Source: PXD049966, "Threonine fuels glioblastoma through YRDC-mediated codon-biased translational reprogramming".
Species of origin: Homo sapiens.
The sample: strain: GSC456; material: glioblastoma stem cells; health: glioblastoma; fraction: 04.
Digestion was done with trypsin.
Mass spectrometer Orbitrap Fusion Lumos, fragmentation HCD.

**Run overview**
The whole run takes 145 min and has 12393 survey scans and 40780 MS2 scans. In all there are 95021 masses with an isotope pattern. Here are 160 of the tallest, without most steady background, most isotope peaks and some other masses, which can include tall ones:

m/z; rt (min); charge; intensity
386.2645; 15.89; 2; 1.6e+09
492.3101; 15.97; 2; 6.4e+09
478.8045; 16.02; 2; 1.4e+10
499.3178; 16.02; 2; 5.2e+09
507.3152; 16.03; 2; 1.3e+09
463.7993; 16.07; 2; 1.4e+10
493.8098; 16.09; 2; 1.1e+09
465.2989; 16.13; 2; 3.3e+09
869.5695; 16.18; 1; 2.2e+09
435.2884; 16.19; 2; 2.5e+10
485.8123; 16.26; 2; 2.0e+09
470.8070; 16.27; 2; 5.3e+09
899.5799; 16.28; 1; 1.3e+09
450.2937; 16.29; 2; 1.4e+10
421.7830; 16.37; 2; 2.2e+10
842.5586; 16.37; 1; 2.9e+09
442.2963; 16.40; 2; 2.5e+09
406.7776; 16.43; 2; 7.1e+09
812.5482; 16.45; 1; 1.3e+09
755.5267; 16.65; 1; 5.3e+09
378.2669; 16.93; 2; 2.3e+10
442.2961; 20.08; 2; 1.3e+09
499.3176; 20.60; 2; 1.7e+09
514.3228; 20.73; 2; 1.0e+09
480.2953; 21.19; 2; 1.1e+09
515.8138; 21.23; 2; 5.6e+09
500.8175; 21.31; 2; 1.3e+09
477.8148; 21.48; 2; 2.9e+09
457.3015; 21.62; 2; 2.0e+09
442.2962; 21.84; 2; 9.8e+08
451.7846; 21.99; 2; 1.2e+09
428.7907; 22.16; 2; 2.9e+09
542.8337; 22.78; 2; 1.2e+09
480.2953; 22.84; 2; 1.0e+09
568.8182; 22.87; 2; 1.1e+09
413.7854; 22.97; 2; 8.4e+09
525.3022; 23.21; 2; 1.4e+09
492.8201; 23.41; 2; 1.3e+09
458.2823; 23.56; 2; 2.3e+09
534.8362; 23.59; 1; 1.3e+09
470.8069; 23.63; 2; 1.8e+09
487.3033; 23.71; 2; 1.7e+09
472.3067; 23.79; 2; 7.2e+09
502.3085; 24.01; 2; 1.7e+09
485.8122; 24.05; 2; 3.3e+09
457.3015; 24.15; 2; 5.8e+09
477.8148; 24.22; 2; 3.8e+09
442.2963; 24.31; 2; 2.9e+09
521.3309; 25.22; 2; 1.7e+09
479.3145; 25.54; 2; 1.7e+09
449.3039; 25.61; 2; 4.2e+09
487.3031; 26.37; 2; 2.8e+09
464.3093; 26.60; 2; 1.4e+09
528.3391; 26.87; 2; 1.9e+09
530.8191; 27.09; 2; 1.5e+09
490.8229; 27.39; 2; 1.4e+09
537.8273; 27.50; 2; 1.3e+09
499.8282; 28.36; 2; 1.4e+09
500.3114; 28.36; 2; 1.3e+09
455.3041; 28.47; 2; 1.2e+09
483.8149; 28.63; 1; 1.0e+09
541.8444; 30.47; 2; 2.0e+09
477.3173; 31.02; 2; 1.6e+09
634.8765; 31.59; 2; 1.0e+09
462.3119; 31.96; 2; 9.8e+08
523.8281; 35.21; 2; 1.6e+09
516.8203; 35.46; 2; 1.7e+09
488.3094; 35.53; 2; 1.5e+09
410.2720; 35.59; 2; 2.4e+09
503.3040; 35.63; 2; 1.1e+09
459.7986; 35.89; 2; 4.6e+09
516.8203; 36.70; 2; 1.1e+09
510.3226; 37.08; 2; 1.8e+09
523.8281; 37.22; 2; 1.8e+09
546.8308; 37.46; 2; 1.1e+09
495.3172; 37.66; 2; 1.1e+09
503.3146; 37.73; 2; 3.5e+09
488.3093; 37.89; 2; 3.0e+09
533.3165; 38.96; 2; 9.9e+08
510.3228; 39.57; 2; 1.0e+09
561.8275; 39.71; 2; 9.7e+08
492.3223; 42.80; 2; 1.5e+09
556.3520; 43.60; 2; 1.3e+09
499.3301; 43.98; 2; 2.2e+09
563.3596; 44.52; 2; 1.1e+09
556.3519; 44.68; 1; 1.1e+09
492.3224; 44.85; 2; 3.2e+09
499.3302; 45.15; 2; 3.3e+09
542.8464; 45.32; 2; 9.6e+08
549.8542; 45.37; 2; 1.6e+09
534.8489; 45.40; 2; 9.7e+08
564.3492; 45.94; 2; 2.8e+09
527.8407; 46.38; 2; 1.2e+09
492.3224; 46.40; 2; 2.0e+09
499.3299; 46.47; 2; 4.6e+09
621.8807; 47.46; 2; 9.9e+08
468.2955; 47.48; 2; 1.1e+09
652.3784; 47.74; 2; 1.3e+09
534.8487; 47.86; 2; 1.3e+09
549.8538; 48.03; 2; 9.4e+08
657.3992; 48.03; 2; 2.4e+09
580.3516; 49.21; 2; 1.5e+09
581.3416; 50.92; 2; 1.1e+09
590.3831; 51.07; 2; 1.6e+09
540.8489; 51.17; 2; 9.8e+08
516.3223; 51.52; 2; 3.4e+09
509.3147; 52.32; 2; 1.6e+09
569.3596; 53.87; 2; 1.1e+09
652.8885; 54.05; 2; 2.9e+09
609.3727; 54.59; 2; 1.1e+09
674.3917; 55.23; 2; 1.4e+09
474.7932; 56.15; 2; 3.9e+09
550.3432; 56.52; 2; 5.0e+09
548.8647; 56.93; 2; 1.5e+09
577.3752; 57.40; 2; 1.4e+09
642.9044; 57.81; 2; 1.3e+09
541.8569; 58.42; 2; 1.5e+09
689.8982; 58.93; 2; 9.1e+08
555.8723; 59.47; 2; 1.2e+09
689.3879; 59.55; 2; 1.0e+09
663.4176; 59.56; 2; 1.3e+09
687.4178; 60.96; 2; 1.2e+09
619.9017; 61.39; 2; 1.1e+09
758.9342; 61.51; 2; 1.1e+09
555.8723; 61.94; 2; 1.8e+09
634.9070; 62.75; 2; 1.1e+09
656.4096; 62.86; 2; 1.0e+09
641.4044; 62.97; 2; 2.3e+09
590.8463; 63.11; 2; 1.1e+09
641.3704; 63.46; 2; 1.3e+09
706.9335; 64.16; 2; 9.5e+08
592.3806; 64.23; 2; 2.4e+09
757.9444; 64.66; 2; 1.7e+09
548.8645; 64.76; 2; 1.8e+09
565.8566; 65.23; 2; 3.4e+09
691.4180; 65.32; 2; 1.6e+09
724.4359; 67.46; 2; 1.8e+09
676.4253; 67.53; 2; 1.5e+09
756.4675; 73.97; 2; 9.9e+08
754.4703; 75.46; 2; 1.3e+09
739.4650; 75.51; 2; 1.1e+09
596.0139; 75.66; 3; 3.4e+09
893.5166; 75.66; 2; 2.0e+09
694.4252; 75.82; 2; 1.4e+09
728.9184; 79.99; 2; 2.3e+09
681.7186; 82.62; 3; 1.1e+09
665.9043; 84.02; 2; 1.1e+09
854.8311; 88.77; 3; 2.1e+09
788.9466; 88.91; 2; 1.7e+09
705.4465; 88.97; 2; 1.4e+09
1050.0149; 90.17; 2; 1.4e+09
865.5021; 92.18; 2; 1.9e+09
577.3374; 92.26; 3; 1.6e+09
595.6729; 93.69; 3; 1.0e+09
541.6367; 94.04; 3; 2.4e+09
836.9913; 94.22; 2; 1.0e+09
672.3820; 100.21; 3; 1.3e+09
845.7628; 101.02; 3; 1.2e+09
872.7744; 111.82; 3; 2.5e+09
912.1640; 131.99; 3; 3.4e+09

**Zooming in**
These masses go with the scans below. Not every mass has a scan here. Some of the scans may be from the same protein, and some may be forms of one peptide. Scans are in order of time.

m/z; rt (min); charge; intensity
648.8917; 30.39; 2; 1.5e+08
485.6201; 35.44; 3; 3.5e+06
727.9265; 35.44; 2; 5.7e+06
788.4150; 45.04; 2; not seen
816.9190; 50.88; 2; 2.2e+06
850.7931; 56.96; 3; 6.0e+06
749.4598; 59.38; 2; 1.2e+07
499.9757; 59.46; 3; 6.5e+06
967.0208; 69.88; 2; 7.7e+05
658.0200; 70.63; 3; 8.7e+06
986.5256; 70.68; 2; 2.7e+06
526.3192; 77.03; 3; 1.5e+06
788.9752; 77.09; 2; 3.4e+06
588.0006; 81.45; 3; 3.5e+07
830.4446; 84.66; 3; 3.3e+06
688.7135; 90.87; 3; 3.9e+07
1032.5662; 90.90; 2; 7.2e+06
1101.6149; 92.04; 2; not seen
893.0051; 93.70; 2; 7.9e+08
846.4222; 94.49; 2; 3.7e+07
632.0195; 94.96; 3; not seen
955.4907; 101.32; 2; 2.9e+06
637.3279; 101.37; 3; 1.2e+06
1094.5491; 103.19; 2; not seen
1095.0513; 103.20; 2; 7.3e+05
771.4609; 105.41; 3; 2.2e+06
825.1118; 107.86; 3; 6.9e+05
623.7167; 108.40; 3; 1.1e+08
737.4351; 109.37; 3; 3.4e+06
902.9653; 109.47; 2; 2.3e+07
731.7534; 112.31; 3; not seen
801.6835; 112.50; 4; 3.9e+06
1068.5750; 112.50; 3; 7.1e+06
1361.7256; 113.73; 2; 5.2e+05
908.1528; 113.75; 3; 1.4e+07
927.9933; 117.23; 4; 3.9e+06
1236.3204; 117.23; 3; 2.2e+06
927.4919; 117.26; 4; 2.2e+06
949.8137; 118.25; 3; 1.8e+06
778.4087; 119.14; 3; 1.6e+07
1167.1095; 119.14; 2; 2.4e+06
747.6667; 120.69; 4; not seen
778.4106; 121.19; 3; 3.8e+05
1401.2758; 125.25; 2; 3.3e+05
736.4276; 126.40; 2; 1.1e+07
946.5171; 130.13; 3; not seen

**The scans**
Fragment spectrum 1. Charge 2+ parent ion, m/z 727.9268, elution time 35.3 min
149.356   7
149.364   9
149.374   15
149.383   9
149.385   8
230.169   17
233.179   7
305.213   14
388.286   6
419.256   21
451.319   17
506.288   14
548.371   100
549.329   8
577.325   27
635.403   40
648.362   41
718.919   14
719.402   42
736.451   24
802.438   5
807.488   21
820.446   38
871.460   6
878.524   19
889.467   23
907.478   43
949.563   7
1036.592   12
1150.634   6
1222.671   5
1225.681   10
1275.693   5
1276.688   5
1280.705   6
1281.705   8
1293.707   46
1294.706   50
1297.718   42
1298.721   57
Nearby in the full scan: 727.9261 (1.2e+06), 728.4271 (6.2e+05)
Peptide candidates:
  [+304.2071]-NSAAATSPK[+304.2071] - 0.99
Source protein: Calcium/calmodulin-dependent protein kinase type II subunit beta (CAMK2B, Q13554)
Annotation: 451.319 y1+; 548.371 y2+; 635.403 y3+; 736.451 y4+; 807.488 y5+; 878.524 y6+; 949.563 y7+; 1036.592 y8+; 419.256 b1+; 506.288 b2+; 577.325 b3+; 648.362 b4+; 719.402 b5+; 820.446 b6+; 907.478 b7+; 802.438 b6-H2O+; 889.467 b7-H2O+; 549.329 a3+; 718.919 prec-H2O++; 305.213 intact tag

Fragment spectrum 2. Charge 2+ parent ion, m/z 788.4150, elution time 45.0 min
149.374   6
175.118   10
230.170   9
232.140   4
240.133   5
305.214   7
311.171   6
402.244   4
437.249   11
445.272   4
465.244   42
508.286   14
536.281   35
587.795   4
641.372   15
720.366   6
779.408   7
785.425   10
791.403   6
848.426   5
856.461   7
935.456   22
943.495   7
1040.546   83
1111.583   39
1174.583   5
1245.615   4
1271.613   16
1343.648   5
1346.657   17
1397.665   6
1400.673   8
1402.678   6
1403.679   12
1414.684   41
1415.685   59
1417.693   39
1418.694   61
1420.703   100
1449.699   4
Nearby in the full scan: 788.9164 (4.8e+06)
Peptide candidates:
  [+304.2071]-C[+57.0215]APSAGSPAAAVGR - 0.99
Source protein: 7SK snRNA methylphosphate capping enzyme (MEPCE, Q7L2J0)
Annotation: 175.118 y1+; 232.140 y2+; 402.244 y4+; 641.372 y7+; 785.425 y9+; 856.461 y10+; 943.495 y11+; 1040.546 y12+; 1111.583 y13+; 465.244 b1+; 536.281 b2+; 720.366 b4+; 791.403 b5+; 848.426 b6+; 935.456 b7+; 1174.583 b10+; 1245.615 b11+; 437.249 a1+; 508.286 a2+; 779.408 prec-H2O++; 240.133 PAA internal; 311.171 PAAA internal; 305.214 intact tag

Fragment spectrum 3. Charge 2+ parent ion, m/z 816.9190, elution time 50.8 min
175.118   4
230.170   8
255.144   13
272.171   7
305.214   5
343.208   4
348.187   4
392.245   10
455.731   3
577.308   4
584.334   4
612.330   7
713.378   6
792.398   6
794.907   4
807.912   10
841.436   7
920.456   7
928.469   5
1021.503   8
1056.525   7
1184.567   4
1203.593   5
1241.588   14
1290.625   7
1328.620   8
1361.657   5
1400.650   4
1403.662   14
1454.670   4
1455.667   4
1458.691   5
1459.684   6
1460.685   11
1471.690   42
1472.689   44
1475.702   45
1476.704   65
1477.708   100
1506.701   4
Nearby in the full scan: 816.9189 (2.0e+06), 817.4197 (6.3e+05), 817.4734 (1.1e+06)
Peptide candidates:
  [+304.2071]-SGYTQSQFSAPR - 0.99
Source protein: Caprin-1 (CAPRIN1, Q14444)
Annotation: 175.118 y1+; 272.171 y2+; 343.208 y3+; 577.308 y5+; 792.398 y7+; 920.456 y8+; 1021.503 y9+; 1184.567 y10+; 1241.588 y11+; 392.245 b1+; 612.330 b3+; 713.378 b4+; 841.436 b5+; 928.469 b6+; 1056.525 b7+; 1203.593 b8+; 1290.625 b9+; 1361.657 b10+; 255.144 y2-NH3+; 584.334 a3+; 807.912 prec-H2O++; 305.214 intact tag

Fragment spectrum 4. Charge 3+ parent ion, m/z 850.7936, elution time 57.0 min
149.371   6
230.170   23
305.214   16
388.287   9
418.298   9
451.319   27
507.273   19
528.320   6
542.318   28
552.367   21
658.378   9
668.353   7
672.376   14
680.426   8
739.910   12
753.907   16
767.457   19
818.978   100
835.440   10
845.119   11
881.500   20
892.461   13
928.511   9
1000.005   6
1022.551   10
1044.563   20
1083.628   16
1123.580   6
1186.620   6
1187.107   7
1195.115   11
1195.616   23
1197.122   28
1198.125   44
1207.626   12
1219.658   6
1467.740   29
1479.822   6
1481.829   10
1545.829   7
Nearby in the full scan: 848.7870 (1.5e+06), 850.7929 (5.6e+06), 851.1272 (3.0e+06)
Peptide candidates:
  [+304.2071]-SDSGK[+304.2071]PYYYNSQTK[+304.2071] - 0.99
Source protein: Pre-mRNA-processing factor 40 homolog A (PRPF40A, O75400)
Annotation: 451.319 y1+; 552.367 y2+; 680.426 y3+; 767.457 y4+; 881.500 y5+; 1044.563 y6+; 1207.626 y7+; 1467.740 y9+; 1022.551 y12++; 507.273 b2+; 1083.628 b5+; 542.318 b5++; 672.376 b7++; 753.907 b8++; 835.440 b9++; 892.461 b10++; 1000.005 b12++; 845.119 prec-NH3+++; 305.214 intact tag

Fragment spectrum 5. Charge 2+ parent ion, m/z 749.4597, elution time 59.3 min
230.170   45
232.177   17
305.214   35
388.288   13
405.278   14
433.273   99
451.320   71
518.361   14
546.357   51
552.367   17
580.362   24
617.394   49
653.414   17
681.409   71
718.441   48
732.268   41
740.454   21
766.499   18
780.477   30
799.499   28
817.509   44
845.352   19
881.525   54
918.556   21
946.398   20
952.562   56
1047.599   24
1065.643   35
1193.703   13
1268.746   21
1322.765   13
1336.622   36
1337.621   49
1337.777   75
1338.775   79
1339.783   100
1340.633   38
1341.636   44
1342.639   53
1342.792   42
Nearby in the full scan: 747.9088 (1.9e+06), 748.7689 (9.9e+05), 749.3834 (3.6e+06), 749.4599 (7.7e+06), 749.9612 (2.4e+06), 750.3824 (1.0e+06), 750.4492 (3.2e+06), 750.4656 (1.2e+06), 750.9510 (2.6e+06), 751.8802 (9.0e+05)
Peptide candidates:
  [+304.2071]-QIATVTEK[+304.2071] - 0.99
Source protein: Proteasome subunit beta type-4 (PSMB4, P28070)
Annotation: 451.320 y1+; 580.362 y2+; 681.409 y3+; 780.477 y4+; 881.525 y5+; 952.562 y6+; 1065.643 y7+; 433.273 b1+; 546.357 b2+; 617.394 b3+; 718.441 b4+; 817.509 b5+; 918.556 b6+; 1047.599 b7+; 799.499 b5-H2O+; 405.278 a1+; 518.361 a2+; 740.454 prec-H2O++; 305.214 intact tag

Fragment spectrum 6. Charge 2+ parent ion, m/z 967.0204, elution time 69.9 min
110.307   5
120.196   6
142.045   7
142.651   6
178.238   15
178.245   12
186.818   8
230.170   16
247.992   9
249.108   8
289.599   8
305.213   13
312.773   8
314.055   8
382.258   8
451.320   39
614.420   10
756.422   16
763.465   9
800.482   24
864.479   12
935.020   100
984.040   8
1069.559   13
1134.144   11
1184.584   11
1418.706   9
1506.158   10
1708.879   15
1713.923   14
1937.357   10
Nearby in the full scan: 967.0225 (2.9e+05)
Peptide candidates: not identified

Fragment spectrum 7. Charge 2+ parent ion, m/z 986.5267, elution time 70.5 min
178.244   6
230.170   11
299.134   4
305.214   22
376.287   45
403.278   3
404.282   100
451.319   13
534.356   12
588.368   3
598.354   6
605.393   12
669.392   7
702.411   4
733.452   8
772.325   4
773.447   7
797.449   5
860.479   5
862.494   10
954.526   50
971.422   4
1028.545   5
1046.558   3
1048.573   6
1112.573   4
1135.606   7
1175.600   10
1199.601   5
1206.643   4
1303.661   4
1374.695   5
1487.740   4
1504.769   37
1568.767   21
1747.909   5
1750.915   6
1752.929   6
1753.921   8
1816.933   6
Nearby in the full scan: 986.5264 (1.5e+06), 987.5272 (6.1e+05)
Peptide candidates:
  [+304.2071]-VPSNASWEQAM[+15.9949]K[+304.2071] - 0.99
Source protein: Pre-mRNA-processing factor 40 homolog A (PRPF40A, O75400) (or a close relative)
Annotation: 451.319 y1+; 598.354 y2+; 669.392 y3+; 797.449 y4+; 1112.573 y6+; 1199.601 y7+; 1568.767 y11+; 404.282 b1+; 588.368 b3+; 702.411 b4+; 773.447 b5+; 860.479 b6+; 1046.558 b7+; 1175.600 b8+; 1303.661 b9+; 1374.695 b10+; 534.356 y2-CH4SO+; 605.393 y3-CH4SO+; 733.452 y4-CH4SO+; 862.494 y5-CH4SO+; 1048.573 y6-CH4SO+; 1135.606 y7-CH4SO+; 1206.643 y8-CH4SO+; 1504.769 y11-CH4SO+; 1028.545 b7-H2O+; 376.287 a1+; 954.526 prec-CH4SO++; 299.134 PSN internal; 305.214 intact tag

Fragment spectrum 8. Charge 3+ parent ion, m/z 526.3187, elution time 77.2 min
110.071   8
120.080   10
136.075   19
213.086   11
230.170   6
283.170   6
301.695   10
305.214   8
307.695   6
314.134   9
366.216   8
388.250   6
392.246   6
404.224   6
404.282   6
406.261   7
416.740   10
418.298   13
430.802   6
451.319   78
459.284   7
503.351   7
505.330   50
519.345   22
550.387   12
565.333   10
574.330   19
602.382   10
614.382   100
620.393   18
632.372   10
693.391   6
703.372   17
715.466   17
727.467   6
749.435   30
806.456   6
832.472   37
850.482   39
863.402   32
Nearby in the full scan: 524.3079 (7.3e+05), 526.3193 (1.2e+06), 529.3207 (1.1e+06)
Peptide candidates:
  [+304.2071]-TLTETIYK[+304.2071] - 0.99
Source protein: 7SK snRNA methylphosphate capping enzyme (MEPCE, Q7L2J0)
Annotation: 451.319 y1+; 614.382 y2+; 307.695 y2++; 727.467 y3+; 406.261 b1+; 519.345 b2+; 620.393 b3+; 749.435 b4+; 850.482 b5+; 602.382 b3-H2O+; 832.472 b5-H2O+; 136.075 immonium Y; 305.214 intact tag

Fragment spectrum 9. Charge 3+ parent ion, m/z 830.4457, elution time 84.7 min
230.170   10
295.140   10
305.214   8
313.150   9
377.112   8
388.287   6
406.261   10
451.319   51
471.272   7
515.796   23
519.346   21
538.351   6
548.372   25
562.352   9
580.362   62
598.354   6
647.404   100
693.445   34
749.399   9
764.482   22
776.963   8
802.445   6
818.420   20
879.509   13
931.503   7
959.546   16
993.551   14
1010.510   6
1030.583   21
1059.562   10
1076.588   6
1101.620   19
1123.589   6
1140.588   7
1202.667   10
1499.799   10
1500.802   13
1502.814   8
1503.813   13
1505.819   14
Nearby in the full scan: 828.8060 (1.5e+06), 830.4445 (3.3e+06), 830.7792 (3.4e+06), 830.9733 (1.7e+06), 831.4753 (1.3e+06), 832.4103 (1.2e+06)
Peptide candidates:
  [+304.2071]-TIQPSQAATFM[+15.9949]NDAIEK[+304.2071] - 0.99
Source protein: U4/U6 small nuclear ribonucleoprotein Prp3 (PRPF3, O43395)
Annotation: 451.319 y1+; 580.362 y2+; 693.445 y3+; 764.482 y4+; 879.509 y5+; 993.551 y6+; 1140.588 y7+; 406.261 b1+; 519.346 b2+; 647.404 b3+; 959.546 b6+; 1030.583 b7+; 1101.620 b8+; 1202.667 b9+; 562.352 y2-H2O+; 1076.588 y7-CH4SO+; 295.140 QPS-H2O internal; 313.150 QPS internal; 377.112 M[+15.9949]ND internal; 305.214 intact tag

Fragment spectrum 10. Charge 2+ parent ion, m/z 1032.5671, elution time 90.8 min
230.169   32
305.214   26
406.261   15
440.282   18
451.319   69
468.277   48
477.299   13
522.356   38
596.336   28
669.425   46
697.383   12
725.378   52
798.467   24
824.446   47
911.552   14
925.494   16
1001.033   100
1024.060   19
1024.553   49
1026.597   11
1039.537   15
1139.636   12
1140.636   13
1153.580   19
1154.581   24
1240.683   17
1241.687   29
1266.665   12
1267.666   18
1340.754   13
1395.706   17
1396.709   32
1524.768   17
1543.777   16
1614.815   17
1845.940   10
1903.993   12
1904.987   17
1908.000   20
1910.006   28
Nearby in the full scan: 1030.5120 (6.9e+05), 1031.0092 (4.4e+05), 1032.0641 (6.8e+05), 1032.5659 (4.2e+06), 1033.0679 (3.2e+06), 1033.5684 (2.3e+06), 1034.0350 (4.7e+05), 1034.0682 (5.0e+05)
Peptide candidates:
  [+304.2071]-YQEVTNNLEFAK[+304.2071] - 0.99
Source protein: Caprin-1 (CAPRIN1, Q14444)
Annotation: 451.319 y1+; 522.356 y2+; 669.425 y3+; 798.467 y4+; 911.552 y5+; 1139.636 y7+; 1240.683 y8+; 468.277 b1+; 596.336 b2+; 725.378 b3+; 824.446 b4+; 925.494 b5+; 1039.537 b6+; 1153.580 b7+; 1266.665 b8+; 1395.706 b9+; 1524.768 b10-H2O+; 440.282 a1+; 697.383 a3+; 1024.060 prec-NH3++; 305.214 intact tag; 1140.636 y7+ isotope; 1154.581 b7+ isotope; 1267.666 b8+ isotope

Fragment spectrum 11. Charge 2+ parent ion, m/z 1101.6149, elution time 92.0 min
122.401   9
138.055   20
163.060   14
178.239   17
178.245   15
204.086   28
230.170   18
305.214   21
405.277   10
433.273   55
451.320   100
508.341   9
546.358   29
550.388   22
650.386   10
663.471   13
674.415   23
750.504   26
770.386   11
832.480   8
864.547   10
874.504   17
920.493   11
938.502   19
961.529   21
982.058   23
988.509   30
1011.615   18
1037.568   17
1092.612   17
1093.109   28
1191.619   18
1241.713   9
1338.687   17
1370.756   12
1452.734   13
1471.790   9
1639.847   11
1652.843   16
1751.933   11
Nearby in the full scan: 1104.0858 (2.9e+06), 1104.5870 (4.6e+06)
Peptide candidates:
  [+304.2071]-QIQGTETEFNSLVK[+304.2071] - 0.99
Source protein: eIF-2-alpha kinase GCN2 (EIF2AK4, Q9P2K8)
Annotation: 451.320 y1+; 550.388 y2+; 663.471 y3+; 750.504 y4+; 864.547 y5+; 1011.615 y6+; 1241.713 y8+; 1370.756 y9+; 1471.790 y10+; 433.273 b1+; 546.358 b2+; 674.415 b3+; 832.480 b5+; 961.529 b6+; 1191.619 b8+; 1338.687 b9+; 1452.734 b10+; 1652.843 b12+; 1639.847 y12-NH3+; 405.277 a1+; 1092.612 prec-H2O++; 1093.109 prec-NH3++; 305.214 intact tag

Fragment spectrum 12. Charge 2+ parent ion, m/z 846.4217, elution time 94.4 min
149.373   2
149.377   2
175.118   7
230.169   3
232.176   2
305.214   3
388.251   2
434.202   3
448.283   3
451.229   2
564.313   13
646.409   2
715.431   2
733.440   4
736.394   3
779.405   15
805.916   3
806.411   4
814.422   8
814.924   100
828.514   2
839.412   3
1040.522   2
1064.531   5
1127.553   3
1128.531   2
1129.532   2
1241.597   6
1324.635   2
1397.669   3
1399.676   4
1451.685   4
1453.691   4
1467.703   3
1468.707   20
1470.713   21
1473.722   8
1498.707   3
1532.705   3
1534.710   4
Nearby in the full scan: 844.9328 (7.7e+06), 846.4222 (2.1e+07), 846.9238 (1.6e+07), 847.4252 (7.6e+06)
Peptide candidates:
  [+304.2071]-M[+15.9949]NSFVNDIFER - 0.65
  anything else - 0.35
Source protein: Histone H2B type 1-D (H2BC5, P58876) (or a close relative), if the peptide is right
Annotation: 175.118 y1+; 451.229 y3+; 564.313 y4+; 1128.531 b7+; 434.202 y3-NH3+; 736.394 b4-CH4SO+; 1064.531 b7-CH4SO+; 814.422 prec-CH4SO++; 305.214 intact tag; 1129.532 b7+ isotope

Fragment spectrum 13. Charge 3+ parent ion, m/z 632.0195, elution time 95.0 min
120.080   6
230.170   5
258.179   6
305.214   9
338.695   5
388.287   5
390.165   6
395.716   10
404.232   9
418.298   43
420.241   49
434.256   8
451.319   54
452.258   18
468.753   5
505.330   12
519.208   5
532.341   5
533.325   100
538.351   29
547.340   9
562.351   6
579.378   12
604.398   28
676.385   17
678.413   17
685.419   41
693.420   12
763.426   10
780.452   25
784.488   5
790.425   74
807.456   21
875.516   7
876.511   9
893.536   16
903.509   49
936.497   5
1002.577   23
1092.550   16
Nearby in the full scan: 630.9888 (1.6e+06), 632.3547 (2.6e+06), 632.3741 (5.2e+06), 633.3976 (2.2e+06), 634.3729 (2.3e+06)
Peptide candidates:
  [+304.2071]-IPYEESSVFSK[+304.2071] - 0.99
Source protein: HSPB1-associated protein 1 (HSPBAP1, Q96EW2)
Annotation: 451.319 y1+; 538.351 y2+; 685.419 y3+; 784.488 y4+; 418.298 b1+; 678.413 b3+; 807.456 b4+; 936.497 b5+; 1092.550 b7-H2O+; 390.165 PYE internal; 519.208 PYEE internal; 120.080 immonium F; 305.214 intact tag

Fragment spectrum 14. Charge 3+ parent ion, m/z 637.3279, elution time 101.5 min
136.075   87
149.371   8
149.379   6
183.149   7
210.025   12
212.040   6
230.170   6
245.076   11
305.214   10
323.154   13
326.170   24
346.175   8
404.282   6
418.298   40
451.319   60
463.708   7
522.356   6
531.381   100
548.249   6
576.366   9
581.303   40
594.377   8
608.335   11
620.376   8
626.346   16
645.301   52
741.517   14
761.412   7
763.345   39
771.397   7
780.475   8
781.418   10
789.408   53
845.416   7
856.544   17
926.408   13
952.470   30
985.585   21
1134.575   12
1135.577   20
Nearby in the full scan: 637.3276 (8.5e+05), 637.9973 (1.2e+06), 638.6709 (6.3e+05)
Peptide candidates:
  [+304.2071]-FSSYYLSLPPEM[+15.9949]R - 0.99
Source protein: Asparagine synthetase [glutamine-hydrolyzing] (ASNS, P08243)
Annotation: 548.249 y4+; 645.301 y5+; 323.154 y5++; 845.416 y7+; 626.346 b3+; 789.408 b4+; 952.470 b5+; 581.303 y5-CH4SO+; 781.418 y7-CH4SO+; 608.335 b3-H2O+; 771.397 b4-H2O+; 1134.575 b7-H2O+; 761.412 a4+; 136.075 immonium Y; 305.214 intact tag

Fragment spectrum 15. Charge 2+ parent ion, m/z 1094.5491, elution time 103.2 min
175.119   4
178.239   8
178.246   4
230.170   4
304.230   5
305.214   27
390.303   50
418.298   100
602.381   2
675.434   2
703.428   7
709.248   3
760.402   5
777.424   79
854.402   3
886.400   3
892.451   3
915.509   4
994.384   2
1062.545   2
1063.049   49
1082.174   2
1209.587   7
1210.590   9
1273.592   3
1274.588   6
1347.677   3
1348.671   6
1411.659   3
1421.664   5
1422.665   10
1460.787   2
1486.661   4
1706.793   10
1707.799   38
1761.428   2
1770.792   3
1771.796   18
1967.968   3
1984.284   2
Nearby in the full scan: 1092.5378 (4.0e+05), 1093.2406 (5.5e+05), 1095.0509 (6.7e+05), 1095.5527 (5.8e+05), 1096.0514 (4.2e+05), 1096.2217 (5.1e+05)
Peptide candidates:
  [+304.2071]-IPSTPDSFM[+15.9949]DPASALYR - 0.90
Source protein: Proteasome subunit beta type-4 (PSMB4, P28070)
Annotation: 175.119 y1+; 777.424 y7+; 892.451 y8+; 1273.592 y11+; 1770.792 y16+; 418.298 b1+; 602.381 b3+; 703.428 b4+; 915.509 b6+; 1411.659 b10+; 760.402 y7-NH3+; 1209.587 y11-CH4SO+; 1421.664 y13-CH4SO+; 1706.793 y16-CH4SO+; 1347.677 b10-CH4SO+; 390.303 a1+; 675.434 a4+; 1062.545 prec-CH4SO++; 709.248 PDSFM[+15.9949]D internal; 305.214 intact tag; 1210.590 y11-CH4SO+ isotope

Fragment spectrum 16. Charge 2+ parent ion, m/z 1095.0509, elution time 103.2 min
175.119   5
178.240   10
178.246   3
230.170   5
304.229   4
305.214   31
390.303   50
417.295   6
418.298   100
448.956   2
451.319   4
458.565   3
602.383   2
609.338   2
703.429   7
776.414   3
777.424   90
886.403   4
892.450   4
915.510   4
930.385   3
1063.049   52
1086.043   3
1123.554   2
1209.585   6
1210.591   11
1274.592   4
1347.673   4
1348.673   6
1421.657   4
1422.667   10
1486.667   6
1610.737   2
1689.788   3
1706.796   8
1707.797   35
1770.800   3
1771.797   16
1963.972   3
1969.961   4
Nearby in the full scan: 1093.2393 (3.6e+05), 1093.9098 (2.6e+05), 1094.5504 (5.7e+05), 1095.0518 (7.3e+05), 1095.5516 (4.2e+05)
Peptide candidates:
  [+304.2071]-IPSTPDSFM[+15.9949]DPASALYR as its M+1 isotope - 0.99
Source protein: Proteasome subunit beta type-4 (PSMB4, P28070)
Annotation: 175.119 y1+; 609.338 y5+; 777.424 y7+; 892.450 y8+; 1770.800 y16+; 418.298 b1+; 602.383 b3+; 703.429 b4+; 915.510 b6+; 1209.585 y11-CH4SO+; 1421.657 y13-CH4SO+; 1706.796 y16-CH4SO+; 1347.673 b10-CH4SO+; 390.303 a1+; 1086.043 prec-NH3++; 305.214 intact tag; 1210.591 y11-CH4SO+ isotope; 1348.673 b10-CH4SO+ isotope; 1422.667 y13-CH4SO+ isotope; 1707.797 y16-CH4SO+ isotope; 1771.797 y16+ isotope

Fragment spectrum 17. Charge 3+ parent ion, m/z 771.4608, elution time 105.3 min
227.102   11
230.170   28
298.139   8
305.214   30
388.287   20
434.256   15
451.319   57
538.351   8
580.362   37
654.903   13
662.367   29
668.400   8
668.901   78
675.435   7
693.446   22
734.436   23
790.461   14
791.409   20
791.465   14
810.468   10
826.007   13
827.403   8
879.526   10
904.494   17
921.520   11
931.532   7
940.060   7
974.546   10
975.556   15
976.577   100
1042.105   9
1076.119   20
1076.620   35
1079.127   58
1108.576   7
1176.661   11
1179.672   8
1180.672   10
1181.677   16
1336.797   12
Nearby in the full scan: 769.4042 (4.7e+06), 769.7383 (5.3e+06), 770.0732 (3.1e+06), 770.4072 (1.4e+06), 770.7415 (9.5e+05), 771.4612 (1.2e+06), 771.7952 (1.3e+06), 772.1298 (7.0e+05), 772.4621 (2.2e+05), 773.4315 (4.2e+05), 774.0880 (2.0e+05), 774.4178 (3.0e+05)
Peptide candidates:
  [+304.2071]-ELDELK[+304.2071]PWIEK[+304.2071] - 0.99
Source protein: U4/U6 small nuclear ribonucleoprotein Prp3 (PRPF3, O43395)
Annotation: 451.319 y1+; 580.362 y2+; 693.446 y3+; 879.526 y4+; 976.577 y5+; 826.007 y8++; 940.060 y10++; 434.256 b1+; 662.367 b3+; 791.409 b4+; 904.494 b5+; 1336.797 b6+; 668.901 b6++; 810.468 b8++; 931.532 b10++; 675.435 y3-H2O+; 790.461 DELK[+304.2071] internal; 305.214 intact tag; 791.465 DELK[+304.2071] internal isotope

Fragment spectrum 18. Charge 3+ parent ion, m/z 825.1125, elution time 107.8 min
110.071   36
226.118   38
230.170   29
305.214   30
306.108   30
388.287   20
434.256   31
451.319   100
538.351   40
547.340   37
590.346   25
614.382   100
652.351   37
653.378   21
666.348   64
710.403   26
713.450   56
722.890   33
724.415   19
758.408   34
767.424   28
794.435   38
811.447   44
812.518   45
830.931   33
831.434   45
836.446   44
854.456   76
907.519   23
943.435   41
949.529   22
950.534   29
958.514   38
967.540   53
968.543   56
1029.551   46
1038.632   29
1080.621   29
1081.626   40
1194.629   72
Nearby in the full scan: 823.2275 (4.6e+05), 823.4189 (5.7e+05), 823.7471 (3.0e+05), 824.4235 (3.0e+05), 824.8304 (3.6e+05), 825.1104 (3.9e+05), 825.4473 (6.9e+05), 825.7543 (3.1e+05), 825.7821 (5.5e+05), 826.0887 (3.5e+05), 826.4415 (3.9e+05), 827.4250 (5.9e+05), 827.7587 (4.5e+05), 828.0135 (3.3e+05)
Peptide candidates:
  [+304.2071]-IGDFGLATDHLAFSADSK[+304.2071] - 0.99
Source protein: eIF-2-alpha kinase GCN2 (EIF2AK4, Q9P2K8)
Annotation: 451.319 y1+; 538.351 y2+; 653.378 y3+; 724.415 y4+; 811.447 y5+; 958.514 y6+; 1029.551 y7+; 590.346 b3+; 794.435 b5+; 907.519 b6+; 1194.629 b9+; 666.348 b10++; 722.890 b11++; 758.408 b12++; 110.071 immonium H; 305.214 intact tag

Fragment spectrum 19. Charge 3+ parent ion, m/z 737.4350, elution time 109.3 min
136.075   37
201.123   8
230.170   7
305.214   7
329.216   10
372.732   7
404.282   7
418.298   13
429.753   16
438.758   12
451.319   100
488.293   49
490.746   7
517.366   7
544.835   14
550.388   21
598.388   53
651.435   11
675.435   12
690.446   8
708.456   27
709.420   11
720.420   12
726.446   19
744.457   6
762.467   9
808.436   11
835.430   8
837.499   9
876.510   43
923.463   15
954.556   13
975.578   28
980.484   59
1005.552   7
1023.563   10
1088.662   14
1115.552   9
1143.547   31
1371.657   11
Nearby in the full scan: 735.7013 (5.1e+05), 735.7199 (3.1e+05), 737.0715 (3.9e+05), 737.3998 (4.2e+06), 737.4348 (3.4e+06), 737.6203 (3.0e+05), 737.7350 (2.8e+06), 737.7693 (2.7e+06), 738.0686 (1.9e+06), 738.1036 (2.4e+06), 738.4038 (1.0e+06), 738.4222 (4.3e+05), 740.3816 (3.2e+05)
Peptide candidates:
  [+304.2071]-VLSASNVLVDAEGTVK[+304.2071] - 0.99
Source protein: eIF-2-alpha kinase GCN2 (EIF2AK4, Q9P2K8)
Annotation: 451.319 y1+; 550.388 y2+; 651.435 y3+; 708.456 y4+; 837.499 y5+; 1023.563 y7+; 404.282 b1+; 517.366 b2+; 675.435 b4+; 762.467 b5+; 876.510 b6+; 975.578 b7+; 1088.662 b8+; 690.446 y4-H2O+; 1005.552 y7-H2O+; 744.457 b5-H2O+; 201.123 LS internal; 305.214 intact tag

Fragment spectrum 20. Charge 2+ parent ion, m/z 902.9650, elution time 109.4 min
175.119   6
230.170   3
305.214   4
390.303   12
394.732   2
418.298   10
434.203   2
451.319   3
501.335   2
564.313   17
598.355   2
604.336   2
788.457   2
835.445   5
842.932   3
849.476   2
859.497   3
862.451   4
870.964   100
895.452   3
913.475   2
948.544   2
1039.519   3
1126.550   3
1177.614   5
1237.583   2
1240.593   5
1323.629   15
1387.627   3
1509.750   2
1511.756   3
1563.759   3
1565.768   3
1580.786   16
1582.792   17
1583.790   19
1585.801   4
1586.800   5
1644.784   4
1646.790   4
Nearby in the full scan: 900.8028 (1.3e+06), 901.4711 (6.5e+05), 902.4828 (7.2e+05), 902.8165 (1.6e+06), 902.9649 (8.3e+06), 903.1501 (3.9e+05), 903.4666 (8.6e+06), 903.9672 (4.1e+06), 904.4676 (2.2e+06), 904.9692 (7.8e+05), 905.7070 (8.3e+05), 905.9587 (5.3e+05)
Peptide candidates:
  [+304.2071]-IM[+15.9949]NSFVNDIFER - 0.99
Source protein: Histone H2B type 1-D (H2BC5, P58876) (or a close relative)
Annotation: 175.119 y1+; 564.313 y4+; 1039.519 y8+; 1126.550 y9+; 1240.593 y10+; 1387.627 y11+; 418.298 b1+; 913.475 b5+; 434.203 y3-NH3+; 1323.629 y11-CH4SO+; 501.335 b2-CH4SO+; 849.476 b5-CH4SO+; 948.544 b6-CH4SO+; 1177.614 b8-CH4SO+; 390.303 a1+; 870.964 prec-CH4SO++; 305.214 intact tag

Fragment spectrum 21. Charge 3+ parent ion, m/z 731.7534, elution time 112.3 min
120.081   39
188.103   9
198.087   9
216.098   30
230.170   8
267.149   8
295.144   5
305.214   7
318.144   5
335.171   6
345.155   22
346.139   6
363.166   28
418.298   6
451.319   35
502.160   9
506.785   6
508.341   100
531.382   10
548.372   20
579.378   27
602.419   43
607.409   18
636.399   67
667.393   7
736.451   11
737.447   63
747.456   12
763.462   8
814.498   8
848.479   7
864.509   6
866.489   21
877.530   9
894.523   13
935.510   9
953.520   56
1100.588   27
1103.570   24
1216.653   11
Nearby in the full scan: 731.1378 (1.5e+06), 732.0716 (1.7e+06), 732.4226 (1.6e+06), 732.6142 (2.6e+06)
Peptide candidates:
  [+304.2071]-LLAPDC[+57.0215]EIIQEVGK[+304.2071] - 0.99
Source protein: Exosome complex component RRP40 (EXOSC3, Q9NQT5)
Annotation: 451.319 y1+; 508.341 y2+; 607.409 y3+; 736.451 y4+; 864.509 y5+; 418.298 b1+; 531.382 b2+; 602.419 b3+; 814.498 b5+; 1103.570 b7+; 1216.653 b8+; 502.160 PDC[+57.0215]E internal; 305.214 intact tag

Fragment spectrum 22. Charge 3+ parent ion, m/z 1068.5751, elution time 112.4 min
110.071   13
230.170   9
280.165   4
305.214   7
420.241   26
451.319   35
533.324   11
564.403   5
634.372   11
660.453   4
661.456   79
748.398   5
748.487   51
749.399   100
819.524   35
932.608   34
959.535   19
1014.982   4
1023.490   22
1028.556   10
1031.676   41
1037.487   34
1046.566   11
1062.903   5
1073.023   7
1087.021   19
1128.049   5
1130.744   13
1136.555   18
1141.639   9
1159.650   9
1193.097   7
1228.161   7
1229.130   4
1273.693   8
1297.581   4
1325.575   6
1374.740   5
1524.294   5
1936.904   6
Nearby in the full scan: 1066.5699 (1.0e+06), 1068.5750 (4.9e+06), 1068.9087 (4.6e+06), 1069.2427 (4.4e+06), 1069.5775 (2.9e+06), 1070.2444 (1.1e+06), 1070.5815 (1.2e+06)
Peptide candidates:
  [+304.2071]-DITDPLSLNTC[+57.0215]TDEGHVVLASPLK[+304.2071] - 0.99
Source protein: 7SK snRNA methylphosphate capping enzyme (MEPCE, Q7L2J0)
Annotation: 451.319 y1+; 564.403 y2+; 661.456 y3+; 748.487 y4+; 819.524 y5+; 932.608 y6+; 1031.676 y7+; 1130.744 y8+; 1228.161 y20++; 420.241 b1+; 533.324 b2+; 634.372 b3+; 749.399 b4+; 959.535 b6+; 1046.566 b7+; 1159.650 b8+; 1273.693 b9+; 1374.740 b10+; 1936.904 b15+; 1037.487 b16++; 1087.021 b17++; 1136.555 b18++; 1193.097 b19++; 1028.556 b7-H2O+; 1141.639 b8-H2O+; 1128.049 b18-NH3++; 1062.903 prec-NH3+++; 110.071 immonium H; 305.214 intact tag

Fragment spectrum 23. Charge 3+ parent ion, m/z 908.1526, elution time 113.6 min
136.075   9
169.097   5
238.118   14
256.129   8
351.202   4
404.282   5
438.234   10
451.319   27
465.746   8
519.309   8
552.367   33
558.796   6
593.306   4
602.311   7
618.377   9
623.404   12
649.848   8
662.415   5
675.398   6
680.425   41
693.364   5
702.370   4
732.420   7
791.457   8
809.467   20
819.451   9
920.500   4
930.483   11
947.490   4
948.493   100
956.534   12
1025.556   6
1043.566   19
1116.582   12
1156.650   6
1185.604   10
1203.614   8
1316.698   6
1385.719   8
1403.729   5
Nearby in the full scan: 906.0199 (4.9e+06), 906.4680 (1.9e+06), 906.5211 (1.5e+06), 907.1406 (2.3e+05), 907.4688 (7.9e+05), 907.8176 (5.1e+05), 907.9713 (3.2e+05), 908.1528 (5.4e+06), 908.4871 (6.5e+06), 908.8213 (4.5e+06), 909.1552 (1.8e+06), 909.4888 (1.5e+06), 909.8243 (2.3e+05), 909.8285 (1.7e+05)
Peptide candidates:
  [+304.2071]-VDVGGSEPASLSYLSFEGATK[+304.2071] - 0.99
Source protein: Exosome complex component RRP40 (EXOSC3, Q9NQT5)
Annotation: 451.319 y1+; 552.367 y2+; 623.404 y3+; 680.425 y4+; 809.467 y5+; 956.534 y6+; 1043.566 y7+; 1156.650 y8+; 404.282 b1+; 519.309 b2+; 618.377 b3+; 675.398 b4+; 732.420 b5+; 819.451 b6+; 948.493 b7+; 1116.582 b9+; 1203.614 b10+; 1316.698 b11+; 1403.729 b12+; 662.415 y4-H2O+; 791.457 y5-H2O+; 1025.556 y7-H2O+; 930.483 b7-H2O+; 1185.604 b10-H2O+; 1385.719 b12-H2O+; 920.500 a7+; 169.097 PA internal; 238.118 PAS-H2O internal; 256.129 PAS internal; 136.075 immonium Y

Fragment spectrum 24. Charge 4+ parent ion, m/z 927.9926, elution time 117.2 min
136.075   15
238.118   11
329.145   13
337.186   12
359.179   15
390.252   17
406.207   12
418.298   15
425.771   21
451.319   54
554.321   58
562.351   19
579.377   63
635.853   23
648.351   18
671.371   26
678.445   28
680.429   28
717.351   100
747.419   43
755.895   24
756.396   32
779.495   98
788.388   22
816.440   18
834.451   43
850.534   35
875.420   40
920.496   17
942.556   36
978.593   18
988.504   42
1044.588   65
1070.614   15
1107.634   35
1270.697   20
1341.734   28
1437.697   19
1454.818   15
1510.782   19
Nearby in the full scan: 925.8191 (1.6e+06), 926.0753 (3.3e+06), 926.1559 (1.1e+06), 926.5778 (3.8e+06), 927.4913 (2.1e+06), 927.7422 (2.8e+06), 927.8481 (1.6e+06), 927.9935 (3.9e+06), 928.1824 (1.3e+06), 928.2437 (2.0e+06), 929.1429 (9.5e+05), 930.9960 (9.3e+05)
Peptide candidates:
  [+304.2071]-DEVVSPLPSALQGPSGSLSAPPAASVISAPPSSSSR as its M+2 isotope - 0.90
Source protein: 7SK snRNA methylphosphate capping enzyme (MEPCE, Q7L2J0)
Annotation: 717.351 y7+; 359.179 y7++; 788.388 y8+; 875.420 y9+; 988.504 y10+; 1510.782 y16+; 755.895 y16++; 648.351 b3+; 747.419 b4+; 834.451 b5+; 1044.588 b7+; 816.440 b5-H2O+; 329.145 PSGS internal; 337.186 APPA internal; 756.396 y16++ isotope

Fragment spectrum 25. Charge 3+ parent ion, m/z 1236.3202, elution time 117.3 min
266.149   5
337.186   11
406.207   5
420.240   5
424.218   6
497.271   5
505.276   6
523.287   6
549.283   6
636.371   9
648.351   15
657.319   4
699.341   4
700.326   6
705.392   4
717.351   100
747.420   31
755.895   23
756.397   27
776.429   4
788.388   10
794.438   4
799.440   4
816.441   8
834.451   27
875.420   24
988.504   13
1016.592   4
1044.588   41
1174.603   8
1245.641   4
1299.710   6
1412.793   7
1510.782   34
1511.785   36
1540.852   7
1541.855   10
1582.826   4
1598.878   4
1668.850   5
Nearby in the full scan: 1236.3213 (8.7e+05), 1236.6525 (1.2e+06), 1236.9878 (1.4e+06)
Peptide candidates:
  [+304.2071]-DEVVSPLPSALQGPSGSLSAPPAASVISAPPSSSSR - 0.90
Source protein: 7SK snRNA methylphosphate capping enzyme (MEPCE, Q7L2J0)
Annotation: 717.351 y7+; 788.388 y8+; 875.420 y9+; 988.504 y10+; 1174.603 y12+; 1245.641 y13+; 1510.782 y16+; 755.895 y16++; 1668.850 y18+; 420.240 b1+; 549.283 b2+; 648.351 b3+; 747.420 b4+; 834.451 b5+; 1044.588 b7+; 1299.710 b10+; 1412.793 b11+; 1540.852 b12+; 699.341 y7-H2O+; 700.326 y7-NH3+; 816.441 b5-H2O+; 1016.592 a7+; 266.149 APP internal; 337.186 APPA internal; 424.218 PPAAS internal; 497.271 PSALQ internal; 523.287 PPAASV internal; 756.397 y16++ isotope; 1511.785 y16+ isotope; 1541.855 b12+ isotope

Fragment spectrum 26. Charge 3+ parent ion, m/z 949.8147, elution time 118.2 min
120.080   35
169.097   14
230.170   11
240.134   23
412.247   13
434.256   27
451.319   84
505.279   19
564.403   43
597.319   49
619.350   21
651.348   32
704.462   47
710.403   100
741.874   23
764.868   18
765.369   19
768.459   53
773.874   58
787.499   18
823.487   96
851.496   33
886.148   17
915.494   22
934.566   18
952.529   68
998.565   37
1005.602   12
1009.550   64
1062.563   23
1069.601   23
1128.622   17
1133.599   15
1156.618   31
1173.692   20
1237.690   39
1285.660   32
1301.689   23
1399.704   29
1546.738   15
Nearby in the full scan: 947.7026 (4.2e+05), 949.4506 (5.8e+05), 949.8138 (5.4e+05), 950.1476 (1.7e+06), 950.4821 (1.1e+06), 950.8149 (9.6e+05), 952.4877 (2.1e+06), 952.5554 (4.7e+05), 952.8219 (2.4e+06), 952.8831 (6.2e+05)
Peptide candidates:
  [+304.2071]-EYIIEGFENM[+15.9949]PAAFMGM[+31.9898]LK[+304.2071] - 0.45
  [+304.2071]-EYIIEGFENM[+15.9949]PAAFM[+31.9898]GMLK[+304.2071] - 0.45
The doubt is over which residue is modified.
Source protein: Prostaglandin reductase 1 (PTGR1, Q14914)
Annotation (best match): 451.319 y1+; 564.403 y2+; 915.494 y5+; 1062.563 y6+; 1133.599 y7+; 1301.689 y9+; 651.348 y9++; 434.256 b1+; 597.319 b2+; 710.403 b3+; 823.487 b4+; 952.529 b5+; 1009.550 b6+; 1156.618 b7+; 1285.660 b8+; 1399.704 b9+; 1546.738 b10+; 1128.622 a7+; 169.097 PA internal; 240.134 PAA internal; 120.080 immonium F

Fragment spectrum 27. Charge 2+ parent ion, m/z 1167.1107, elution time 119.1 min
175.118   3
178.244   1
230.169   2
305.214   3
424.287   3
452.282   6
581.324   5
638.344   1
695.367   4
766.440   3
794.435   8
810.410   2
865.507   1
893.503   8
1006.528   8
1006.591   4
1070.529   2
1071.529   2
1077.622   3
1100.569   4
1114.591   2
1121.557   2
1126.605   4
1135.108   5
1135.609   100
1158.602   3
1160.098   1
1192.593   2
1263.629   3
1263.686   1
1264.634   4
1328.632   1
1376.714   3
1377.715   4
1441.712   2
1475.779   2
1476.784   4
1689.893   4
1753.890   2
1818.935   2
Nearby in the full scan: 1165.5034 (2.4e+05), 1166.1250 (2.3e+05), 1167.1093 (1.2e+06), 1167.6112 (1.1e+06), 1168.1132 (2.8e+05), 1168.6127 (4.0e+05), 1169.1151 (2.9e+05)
Peptide candidates:
  [+304.2071]-FEGGVVIAADM[+15.9949]LGSYGSLAR - 0.99
Source protein: Proteasome subunit beta type-4 (PSMB4, P28070)
Annotation: 175.118 y1+; 810.410 y8+; 1070.529 y10+; 452.282 b1+; 581.324 b2+; 638.344 b3+; 695.367 b4+; 794.435 b5+; 893.503 b6+; 1006.591 b7+; 1077.622 b8+; 1263.686 b10+; 1006.528 y10-CH4SO+; 1121.557 y11-CH4SO+; 1192.593 y12-CH4SO+; 1263.629 y13-CH4SO+; 1376.714 y14-CH4SO+; 1475.779 y15-CH4SO+; 424.287 a1+; 766.440 a5+; 865.507 a6+; 1135.108 prec-CH4SO++; 1158.602 prec-NH3++; 305.214 intact tag; 1071.529 y10+ isotope; 1264.634 y13-CH4SO+ isotope; 1377.715 y14-CH4SO+ isotope

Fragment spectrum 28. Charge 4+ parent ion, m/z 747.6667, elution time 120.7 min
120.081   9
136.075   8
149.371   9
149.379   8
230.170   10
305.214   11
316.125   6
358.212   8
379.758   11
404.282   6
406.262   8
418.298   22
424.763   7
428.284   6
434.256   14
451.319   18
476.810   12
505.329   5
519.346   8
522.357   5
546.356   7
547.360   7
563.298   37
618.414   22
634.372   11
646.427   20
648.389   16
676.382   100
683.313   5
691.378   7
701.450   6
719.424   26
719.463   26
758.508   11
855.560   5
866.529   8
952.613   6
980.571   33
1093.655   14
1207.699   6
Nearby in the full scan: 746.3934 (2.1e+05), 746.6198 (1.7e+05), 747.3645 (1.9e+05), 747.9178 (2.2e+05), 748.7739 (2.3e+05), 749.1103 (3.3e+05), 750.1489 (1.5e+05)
Peptide candidates:
  [+42.0106]-M[+15.9949]IEM[+15.9949]AAEK[+304.2071]EPFLVPAPPPPLK[+304.2071] - 0.60
  anything else - 0.40
Source protein: 7SK snRNA methylphosphate capping enzyme (MEPCE, Q7L2J0), if the peptide is right
Annotation: 451.319 y1+; 758.508 y4+; 379.758 y4++; 855.560 y5+; 428.284 y5++; 952.613 y6+; 476.810 y6++; 120.081 immonium F; 305.214 intact tag

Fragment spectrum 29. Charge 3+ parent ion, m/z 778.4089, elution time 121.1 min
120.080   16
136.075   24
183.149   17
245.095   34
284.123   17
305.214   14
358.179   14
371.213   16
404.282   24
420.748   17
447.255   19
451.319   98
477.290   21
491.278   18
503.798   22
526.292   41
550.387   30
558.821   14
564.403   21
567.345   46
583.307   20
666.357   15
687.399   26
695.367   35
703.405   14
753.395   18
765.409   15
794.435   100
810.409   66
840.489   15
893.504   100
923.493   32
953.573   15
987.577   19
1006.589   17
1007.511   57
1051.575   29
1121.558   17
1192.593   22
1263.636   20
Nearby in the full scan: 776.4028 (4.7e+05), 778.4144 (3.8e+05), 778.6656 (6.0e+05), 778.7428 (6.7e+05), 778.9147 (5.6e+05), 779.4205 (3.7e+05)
Same neutral mass as scan 27, at another charge, but 2 min later. Recurring here: scan 27's b4+, b5+, b6+, b7+ and y8+.
Peptide candidates:
  [+304.2071]-FEGGVVIAADM[+15.9949]LGSYGSLAR - 0.90
Source protein: Proteasome subunit beta type-4 (PSMB4, P28070)
Annotation: 666.357 y6+; 753.395 y7+; 810.409 y8+; 923.493 y9+; 695.367 b4+; 794.435 b5+; 893.504 b6+; 1006.589 b7+; 1121.558 y11-CH4SO+; 1192.593 y12-CH4SO+; 1263.636 y13-CH4SO+; 120.080 immonium F; 136.075 immonium Y; 305.214 intact tag

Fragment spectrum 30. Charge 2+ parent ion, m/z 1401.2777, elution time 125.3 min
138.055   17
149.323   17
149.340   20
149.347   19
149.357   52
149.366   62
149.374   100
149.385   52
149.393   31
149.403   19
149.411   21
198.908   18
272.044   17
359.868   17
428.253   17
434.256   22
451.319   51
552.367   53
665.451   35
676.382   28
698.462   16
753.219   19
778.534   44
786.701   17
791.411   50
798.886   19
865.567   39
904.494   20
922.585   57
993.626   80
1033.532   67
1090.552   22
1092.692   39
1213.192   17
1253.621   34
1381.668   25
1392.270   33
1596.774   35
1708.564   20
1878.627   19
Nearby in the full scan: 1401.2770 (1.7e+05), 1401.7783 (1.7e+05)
Peptide candidates:
  [+304.2071]-ELEDLEGYQNTIVAGSLITK[+304.2071] - 0.99
Source protein: Pre-mRNA-processing factor 40 homolog A (PRPF40A, O75400)
Annotation: 451.319 y1+; 552.367 y2+; 665.451 y3+; 778.534 y4+; 865.567 y5+; 922.585 y6+; 993.626 y7+; 1092.692 y8+; 434.256 b1+; 676.382 b3+; 791.411 b4+; 904.494 b5+; 1033.532 b6+; 1090.552 b7+; 1253.621 b8+; 1381.668 b9+; 1596.774 b11+; 1392.270 prec-H2O++; 428.253 NTIV internal

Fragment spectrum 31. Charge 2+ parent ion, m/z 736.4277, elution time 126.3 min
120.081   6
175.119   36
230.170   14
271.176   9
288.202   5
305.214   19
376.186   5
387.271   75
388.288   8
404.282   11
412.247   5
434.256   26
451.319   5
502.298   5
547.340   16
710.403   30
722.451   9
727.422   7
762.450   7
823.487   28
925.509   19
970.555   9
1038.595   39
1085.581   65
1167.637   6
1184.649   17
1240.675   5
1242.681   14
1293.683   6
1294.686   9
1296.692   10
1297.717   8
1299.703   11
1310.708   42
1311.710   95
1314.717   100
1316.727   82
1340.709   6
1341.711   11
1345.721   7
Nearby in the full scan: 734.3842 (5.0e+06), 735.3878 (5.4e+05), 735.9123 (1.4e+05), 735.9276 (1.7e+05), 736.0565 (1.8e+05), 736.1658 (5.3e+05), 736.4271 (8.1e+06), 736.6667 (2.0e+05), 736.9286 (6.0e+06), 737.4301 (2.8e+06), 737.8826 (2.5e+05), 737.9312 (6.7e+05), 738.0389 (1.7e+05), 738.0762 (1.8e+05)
Peptide candidates:
  [+304.2071]-ELYLFDVLR - 0.99
Source protein: Asparagine synthetase [glutamine-hydrolyzing] (ASNS, P08243)
Annotation: 175.119 y1+; 288.202 y2+; 387.271 y3+; 502.298 y4+; 762.450 y6+; 925.509 y7+; 1038.595 y8+; 434.256 b1+; 547.340 b2+; 710.403 b3+; 823.487 b4+; 970.555 b5+; 1085.581 b6+; 1184.649 b7+; 271.176 y2-NH3+; 727.422 prec-H2O++; 376.186 LFD internal; 120.081 immonium F; 305.214 intact tag

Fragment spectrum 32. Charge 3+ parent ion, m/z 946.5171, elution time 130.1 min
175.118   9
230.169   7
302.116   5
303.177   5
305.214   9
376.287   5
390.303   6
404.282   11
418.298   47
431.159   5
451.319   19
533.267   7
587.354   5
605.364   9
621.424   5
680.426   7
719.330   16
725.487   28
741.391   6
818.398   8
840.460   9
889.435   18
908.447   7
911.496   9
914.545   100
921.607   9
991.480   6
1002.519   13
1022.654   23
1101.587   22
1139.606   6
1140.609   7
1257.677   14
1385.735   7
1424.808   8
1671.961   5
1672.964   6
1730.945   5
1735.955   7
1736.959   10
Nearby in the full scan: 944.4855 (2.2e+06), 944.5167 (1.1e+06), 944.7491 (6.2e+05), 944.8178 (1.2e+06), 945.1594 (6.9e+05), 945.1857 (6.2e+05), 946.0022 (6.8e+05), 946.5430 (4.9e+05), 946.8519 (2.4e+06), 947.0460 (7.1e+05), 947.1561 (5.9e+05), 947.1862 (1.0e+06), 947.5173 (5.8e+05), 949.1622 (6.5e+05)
Peptide candidates:
  [+304.2071]-LPPLPVTPGM[+15.9949]EGAGVVIAVGEGVSDR - 0.99
Source protein: Synaptic vesicle membrane protein VAT-1 homolog (VAT1, Q99536)
Annotation: 175.118 y1+; 533.267 y5+; 719.330 y7+; 818.398 y8+; 889.435 y9+; 1002.519 y10+; 1101.587 y11+; 1257.677 y13+; 1385.735 y15+; 908.447 y19++; 418.298 b1+; 725.487 b4+; 921.607 b6+; 1022.654 b7+; 1736.959 b15+; 1672.964 b15-CH4SO+; 390.303 a1+; 302.116 PGM[+15.9949] internal; 431.159 PGM[+15.9949]E internal; 605.364 PPLPVT internal; 305.214 intact tag

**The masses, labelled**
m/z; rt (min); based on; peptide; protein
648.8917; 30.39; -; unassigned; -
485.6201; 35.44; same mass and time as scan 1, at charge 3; [+304.2071]-NSAAATSPK[+304.2071]; CAMK2B
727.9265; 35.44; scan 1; [+304.2071]-NSAAATSPK[+304.2071]; CAMK2B
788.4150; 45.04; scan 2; [+304.2071]-C[+57.0215]APSAGSPAAAVGR; MEPCE
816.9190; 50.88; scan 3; [+304.2071]-SGYTQSQFSAPR; CAPRIN1
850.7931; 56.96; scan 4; [+304.2071]-SDSGK[+304.2071]PYYYNSQTK[+304.2071]; PRPF40A
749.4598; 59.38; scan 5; [+304.2071]-QIATVTEK[+304.2071]; PSMB4
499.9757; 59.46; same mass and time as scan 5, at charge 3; [+304.2071]-QIATVTEK[+304.2071]; PSMB4
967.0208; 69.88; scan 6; unassigned; -
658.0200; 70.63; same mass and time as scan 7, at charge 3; [+304.2071]-VPSNASWEQAM[+15.9949]K[+304.2071]; PRPF40A (or a close relative)
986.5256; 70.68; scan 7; [+304.2071]-VPSNASWEQAM[+15.9949]K[+304.2071]; PRPF40A (or a close relative)
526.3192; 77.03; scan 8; [+304.2071]-TLTETIYK[+304.2071]; MEPCE
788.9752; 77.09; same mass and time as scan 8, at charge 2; [+304.2071]-TLTETIYK[+304.2071]; MEPCE
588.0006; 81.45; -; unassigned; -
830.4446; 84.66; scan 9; [+304.2071]-TIQPSQAATFM[+15.9949]NDAIEK[+304.2071]; PRPF3
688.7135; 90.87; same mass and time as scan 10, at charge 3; [+304.2071]-YQEVTNNLEFAK[+304.2071]; CAPRIN1
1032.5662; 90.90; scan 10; [+304.2071]-YQEVTNNLEFAK[+304.2071]; CAPRIN1
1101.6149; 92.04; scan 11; [+304.2071]-QIQGTETEFNSLVK[+304.2071]; EIF2AK4
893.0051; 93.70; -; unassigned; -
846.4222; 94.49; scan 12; [+304.2071]-M[+15.9949]NSFVNDIFER (uncertain); H2BC5 (or a close relative), if the peptide is right
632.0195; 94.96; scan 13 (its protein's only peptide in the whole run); [+304.2071]-IPYEESSVFSK[+304.2071]; HSPBAP1 (rests on one peptide)
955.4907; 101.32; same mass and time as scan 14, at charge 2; [+304.2071]-FSSYYLSLPPEM[+15.9949]R; ASNS
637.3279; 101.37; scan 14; [+304.2071]-FSSYYLSLPPEM[+15.9949]R; ASNS
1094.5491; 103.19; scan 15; [+304.2071]-IPSTPDSFM[+15.9949]DPASALYR; PSMB4
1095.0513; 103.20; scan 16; [+304.2071]-IPSTPDSFM[+15.9949]DPASALYR as its M+1 isotope; PSMB4
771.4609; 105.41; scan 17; [+304.2071]-ELDELK[+304.2071]PWIEK[+304.2071]; PRPF3
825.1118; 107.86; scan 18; [+304.2071]-IGDFGLATDHLAFSADSK[+304.2071]; EIF2AK4
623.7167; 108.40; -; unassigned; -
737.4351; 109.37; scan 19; [+304.2071]-VLSASNVLVDAEGTVK[+304.2071]; EIF2AK4
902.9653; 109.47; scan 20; [+304.2071]-IM[+15.9949]NSFVNDIFER; H2BC5 (or a close relative)
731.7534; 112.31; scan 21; [+304.2071]-LLAPDC[+57.0215]EIIQEVGK[+304.2071]; EXOSC3
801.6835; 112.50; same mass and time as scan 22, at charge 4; [+304.2071]-DITDPLSLNTC[+57.0215]TDEGHVVLASPLK[+304.2071]; MEPCE
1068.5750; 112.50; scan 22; [+304.2071]-DITDPLSLNTC[+57.0215]TDEGHVVLASPLK[+304.2071]; MEPCE
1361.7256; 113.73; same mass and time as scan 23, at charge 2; [+304.2071]-VDVGGSEPASLSYLSFEGATK[+304.2071]; EXOSC3
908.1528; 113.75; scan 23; [+304.2071]-VDVGGSEPASLSYLSFEGATK[+304.2071]; EXOSC3
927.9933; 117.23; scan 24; [+304.2071]-DEVVSPLPSALQGPSGSLSAPPAASVISAPPSSSSR as its M+2 isotope; MEPCE
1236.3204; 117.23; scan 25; [+304.2071]-DEVVSPLPSALQGPSGSLSAPPAASVISAPPSSSSR; MEPCE
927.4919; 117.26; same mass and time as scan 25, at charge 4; [+304.2071]-DEVVSPLPSALQGPSGSLSAPPAASVISAPPSSSSR; MEPCE
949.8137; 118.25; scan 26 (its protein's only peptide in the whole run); [+304.2071]-EYIIEGFENM[+15.9949]PAAFMGM[+31.9898]LK[+304.2071] (site uncertain); PTGR1 (rests on one peptide)
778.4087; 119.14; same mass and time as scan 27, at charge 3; [+304.2071]-FEGGVVIAADM[+15.9949]LGSYGSLAR; PSMB4
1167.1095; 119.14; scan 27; [+304.2071]-FEGGVVIAADM[+15.9949]LGSYGSLAR; PSMB4
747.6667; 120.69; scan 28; [+42.0106]-M[+15.9949]IEM[+15.9949]AAEK[+304.2071]EPFLVPAPPPPLK[+304.2071] (uncertain); MEPCE, if the peptide is right
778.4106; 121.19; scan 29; [+304.2071]-FEGGVVIAADM[+15.9949]LGSYGSLAR; PSMB4
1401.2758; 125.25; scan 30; [+304.2071]-ELEDLEGYQNTIVAGSLITK[+304.2071]; PRPF40A
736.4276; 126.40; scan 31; [+304.2071]-ELYLFDVLR; ASNS
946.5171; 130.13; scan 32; [+304.2071]-LPPLPVTPGM[+15.9949]EGAGVVIAVGEGVSDR; VAT1

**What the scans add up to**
- Scans 2, 8, 22, 24 and 25: 4 peptides of 7SK snRNA methylphosphate capping enzyme (MEPCE, Q7L2J0). These scans cover residues 54-67, 234-257, 326-361 and 628-635 of its 689 residues. Scan 28 may belong here too.
- Scans 3 and 10: 2 peptides of Caprin-1 (CAPRIN1, Q14444). These scans cover residues 99-110 and 649-660 of its 709 residues.
- Scans 4, 7 and 30: 3 peptides of Pre-mRNA-processing factor 40 homolog A (PRPF40A, O75400). These scans cover residues 192-205, 214-233 and 409-420 of its 957 residues. 1 of the peptides could also come from a close relative.
- Scans 5, 15, 16, 27 and 29: 3 peptides of Proteasome subunit beta type-4 (PSMB4, P28070). These scans cover residues 24-40, 61-80 and 233-240 of its 264 residues.
- Scans 9 and 17: 2 peptides of U4/U6 small nuclear ribonucleoprotein Prp3 (PRPF3, O43395). These scans cover residues 7-17 and 186-202 of its 683 residues.
- Scans 11, 18 and 19: 3 peptides of eIF-2-alpha kinase GCN2 (EIF2AK4, Q9P2K8). These scans cover residues 339-352, 425-440 and 864-881 of its 1649 residues.
- Scans 14 and 31: 2 peptides of Asparagine synthetase [glutamine-hydrolyzing] (ASNS, P08243). These scans cover residues 396-404 and 425-437 of its 561 residues.
- Scans 21 and 23: 2 peptides of Exosome complex component RRP40 (EXOSC3, Q9NQT5). These scans cover residues 131-151 and 210-223 of its 275 residues.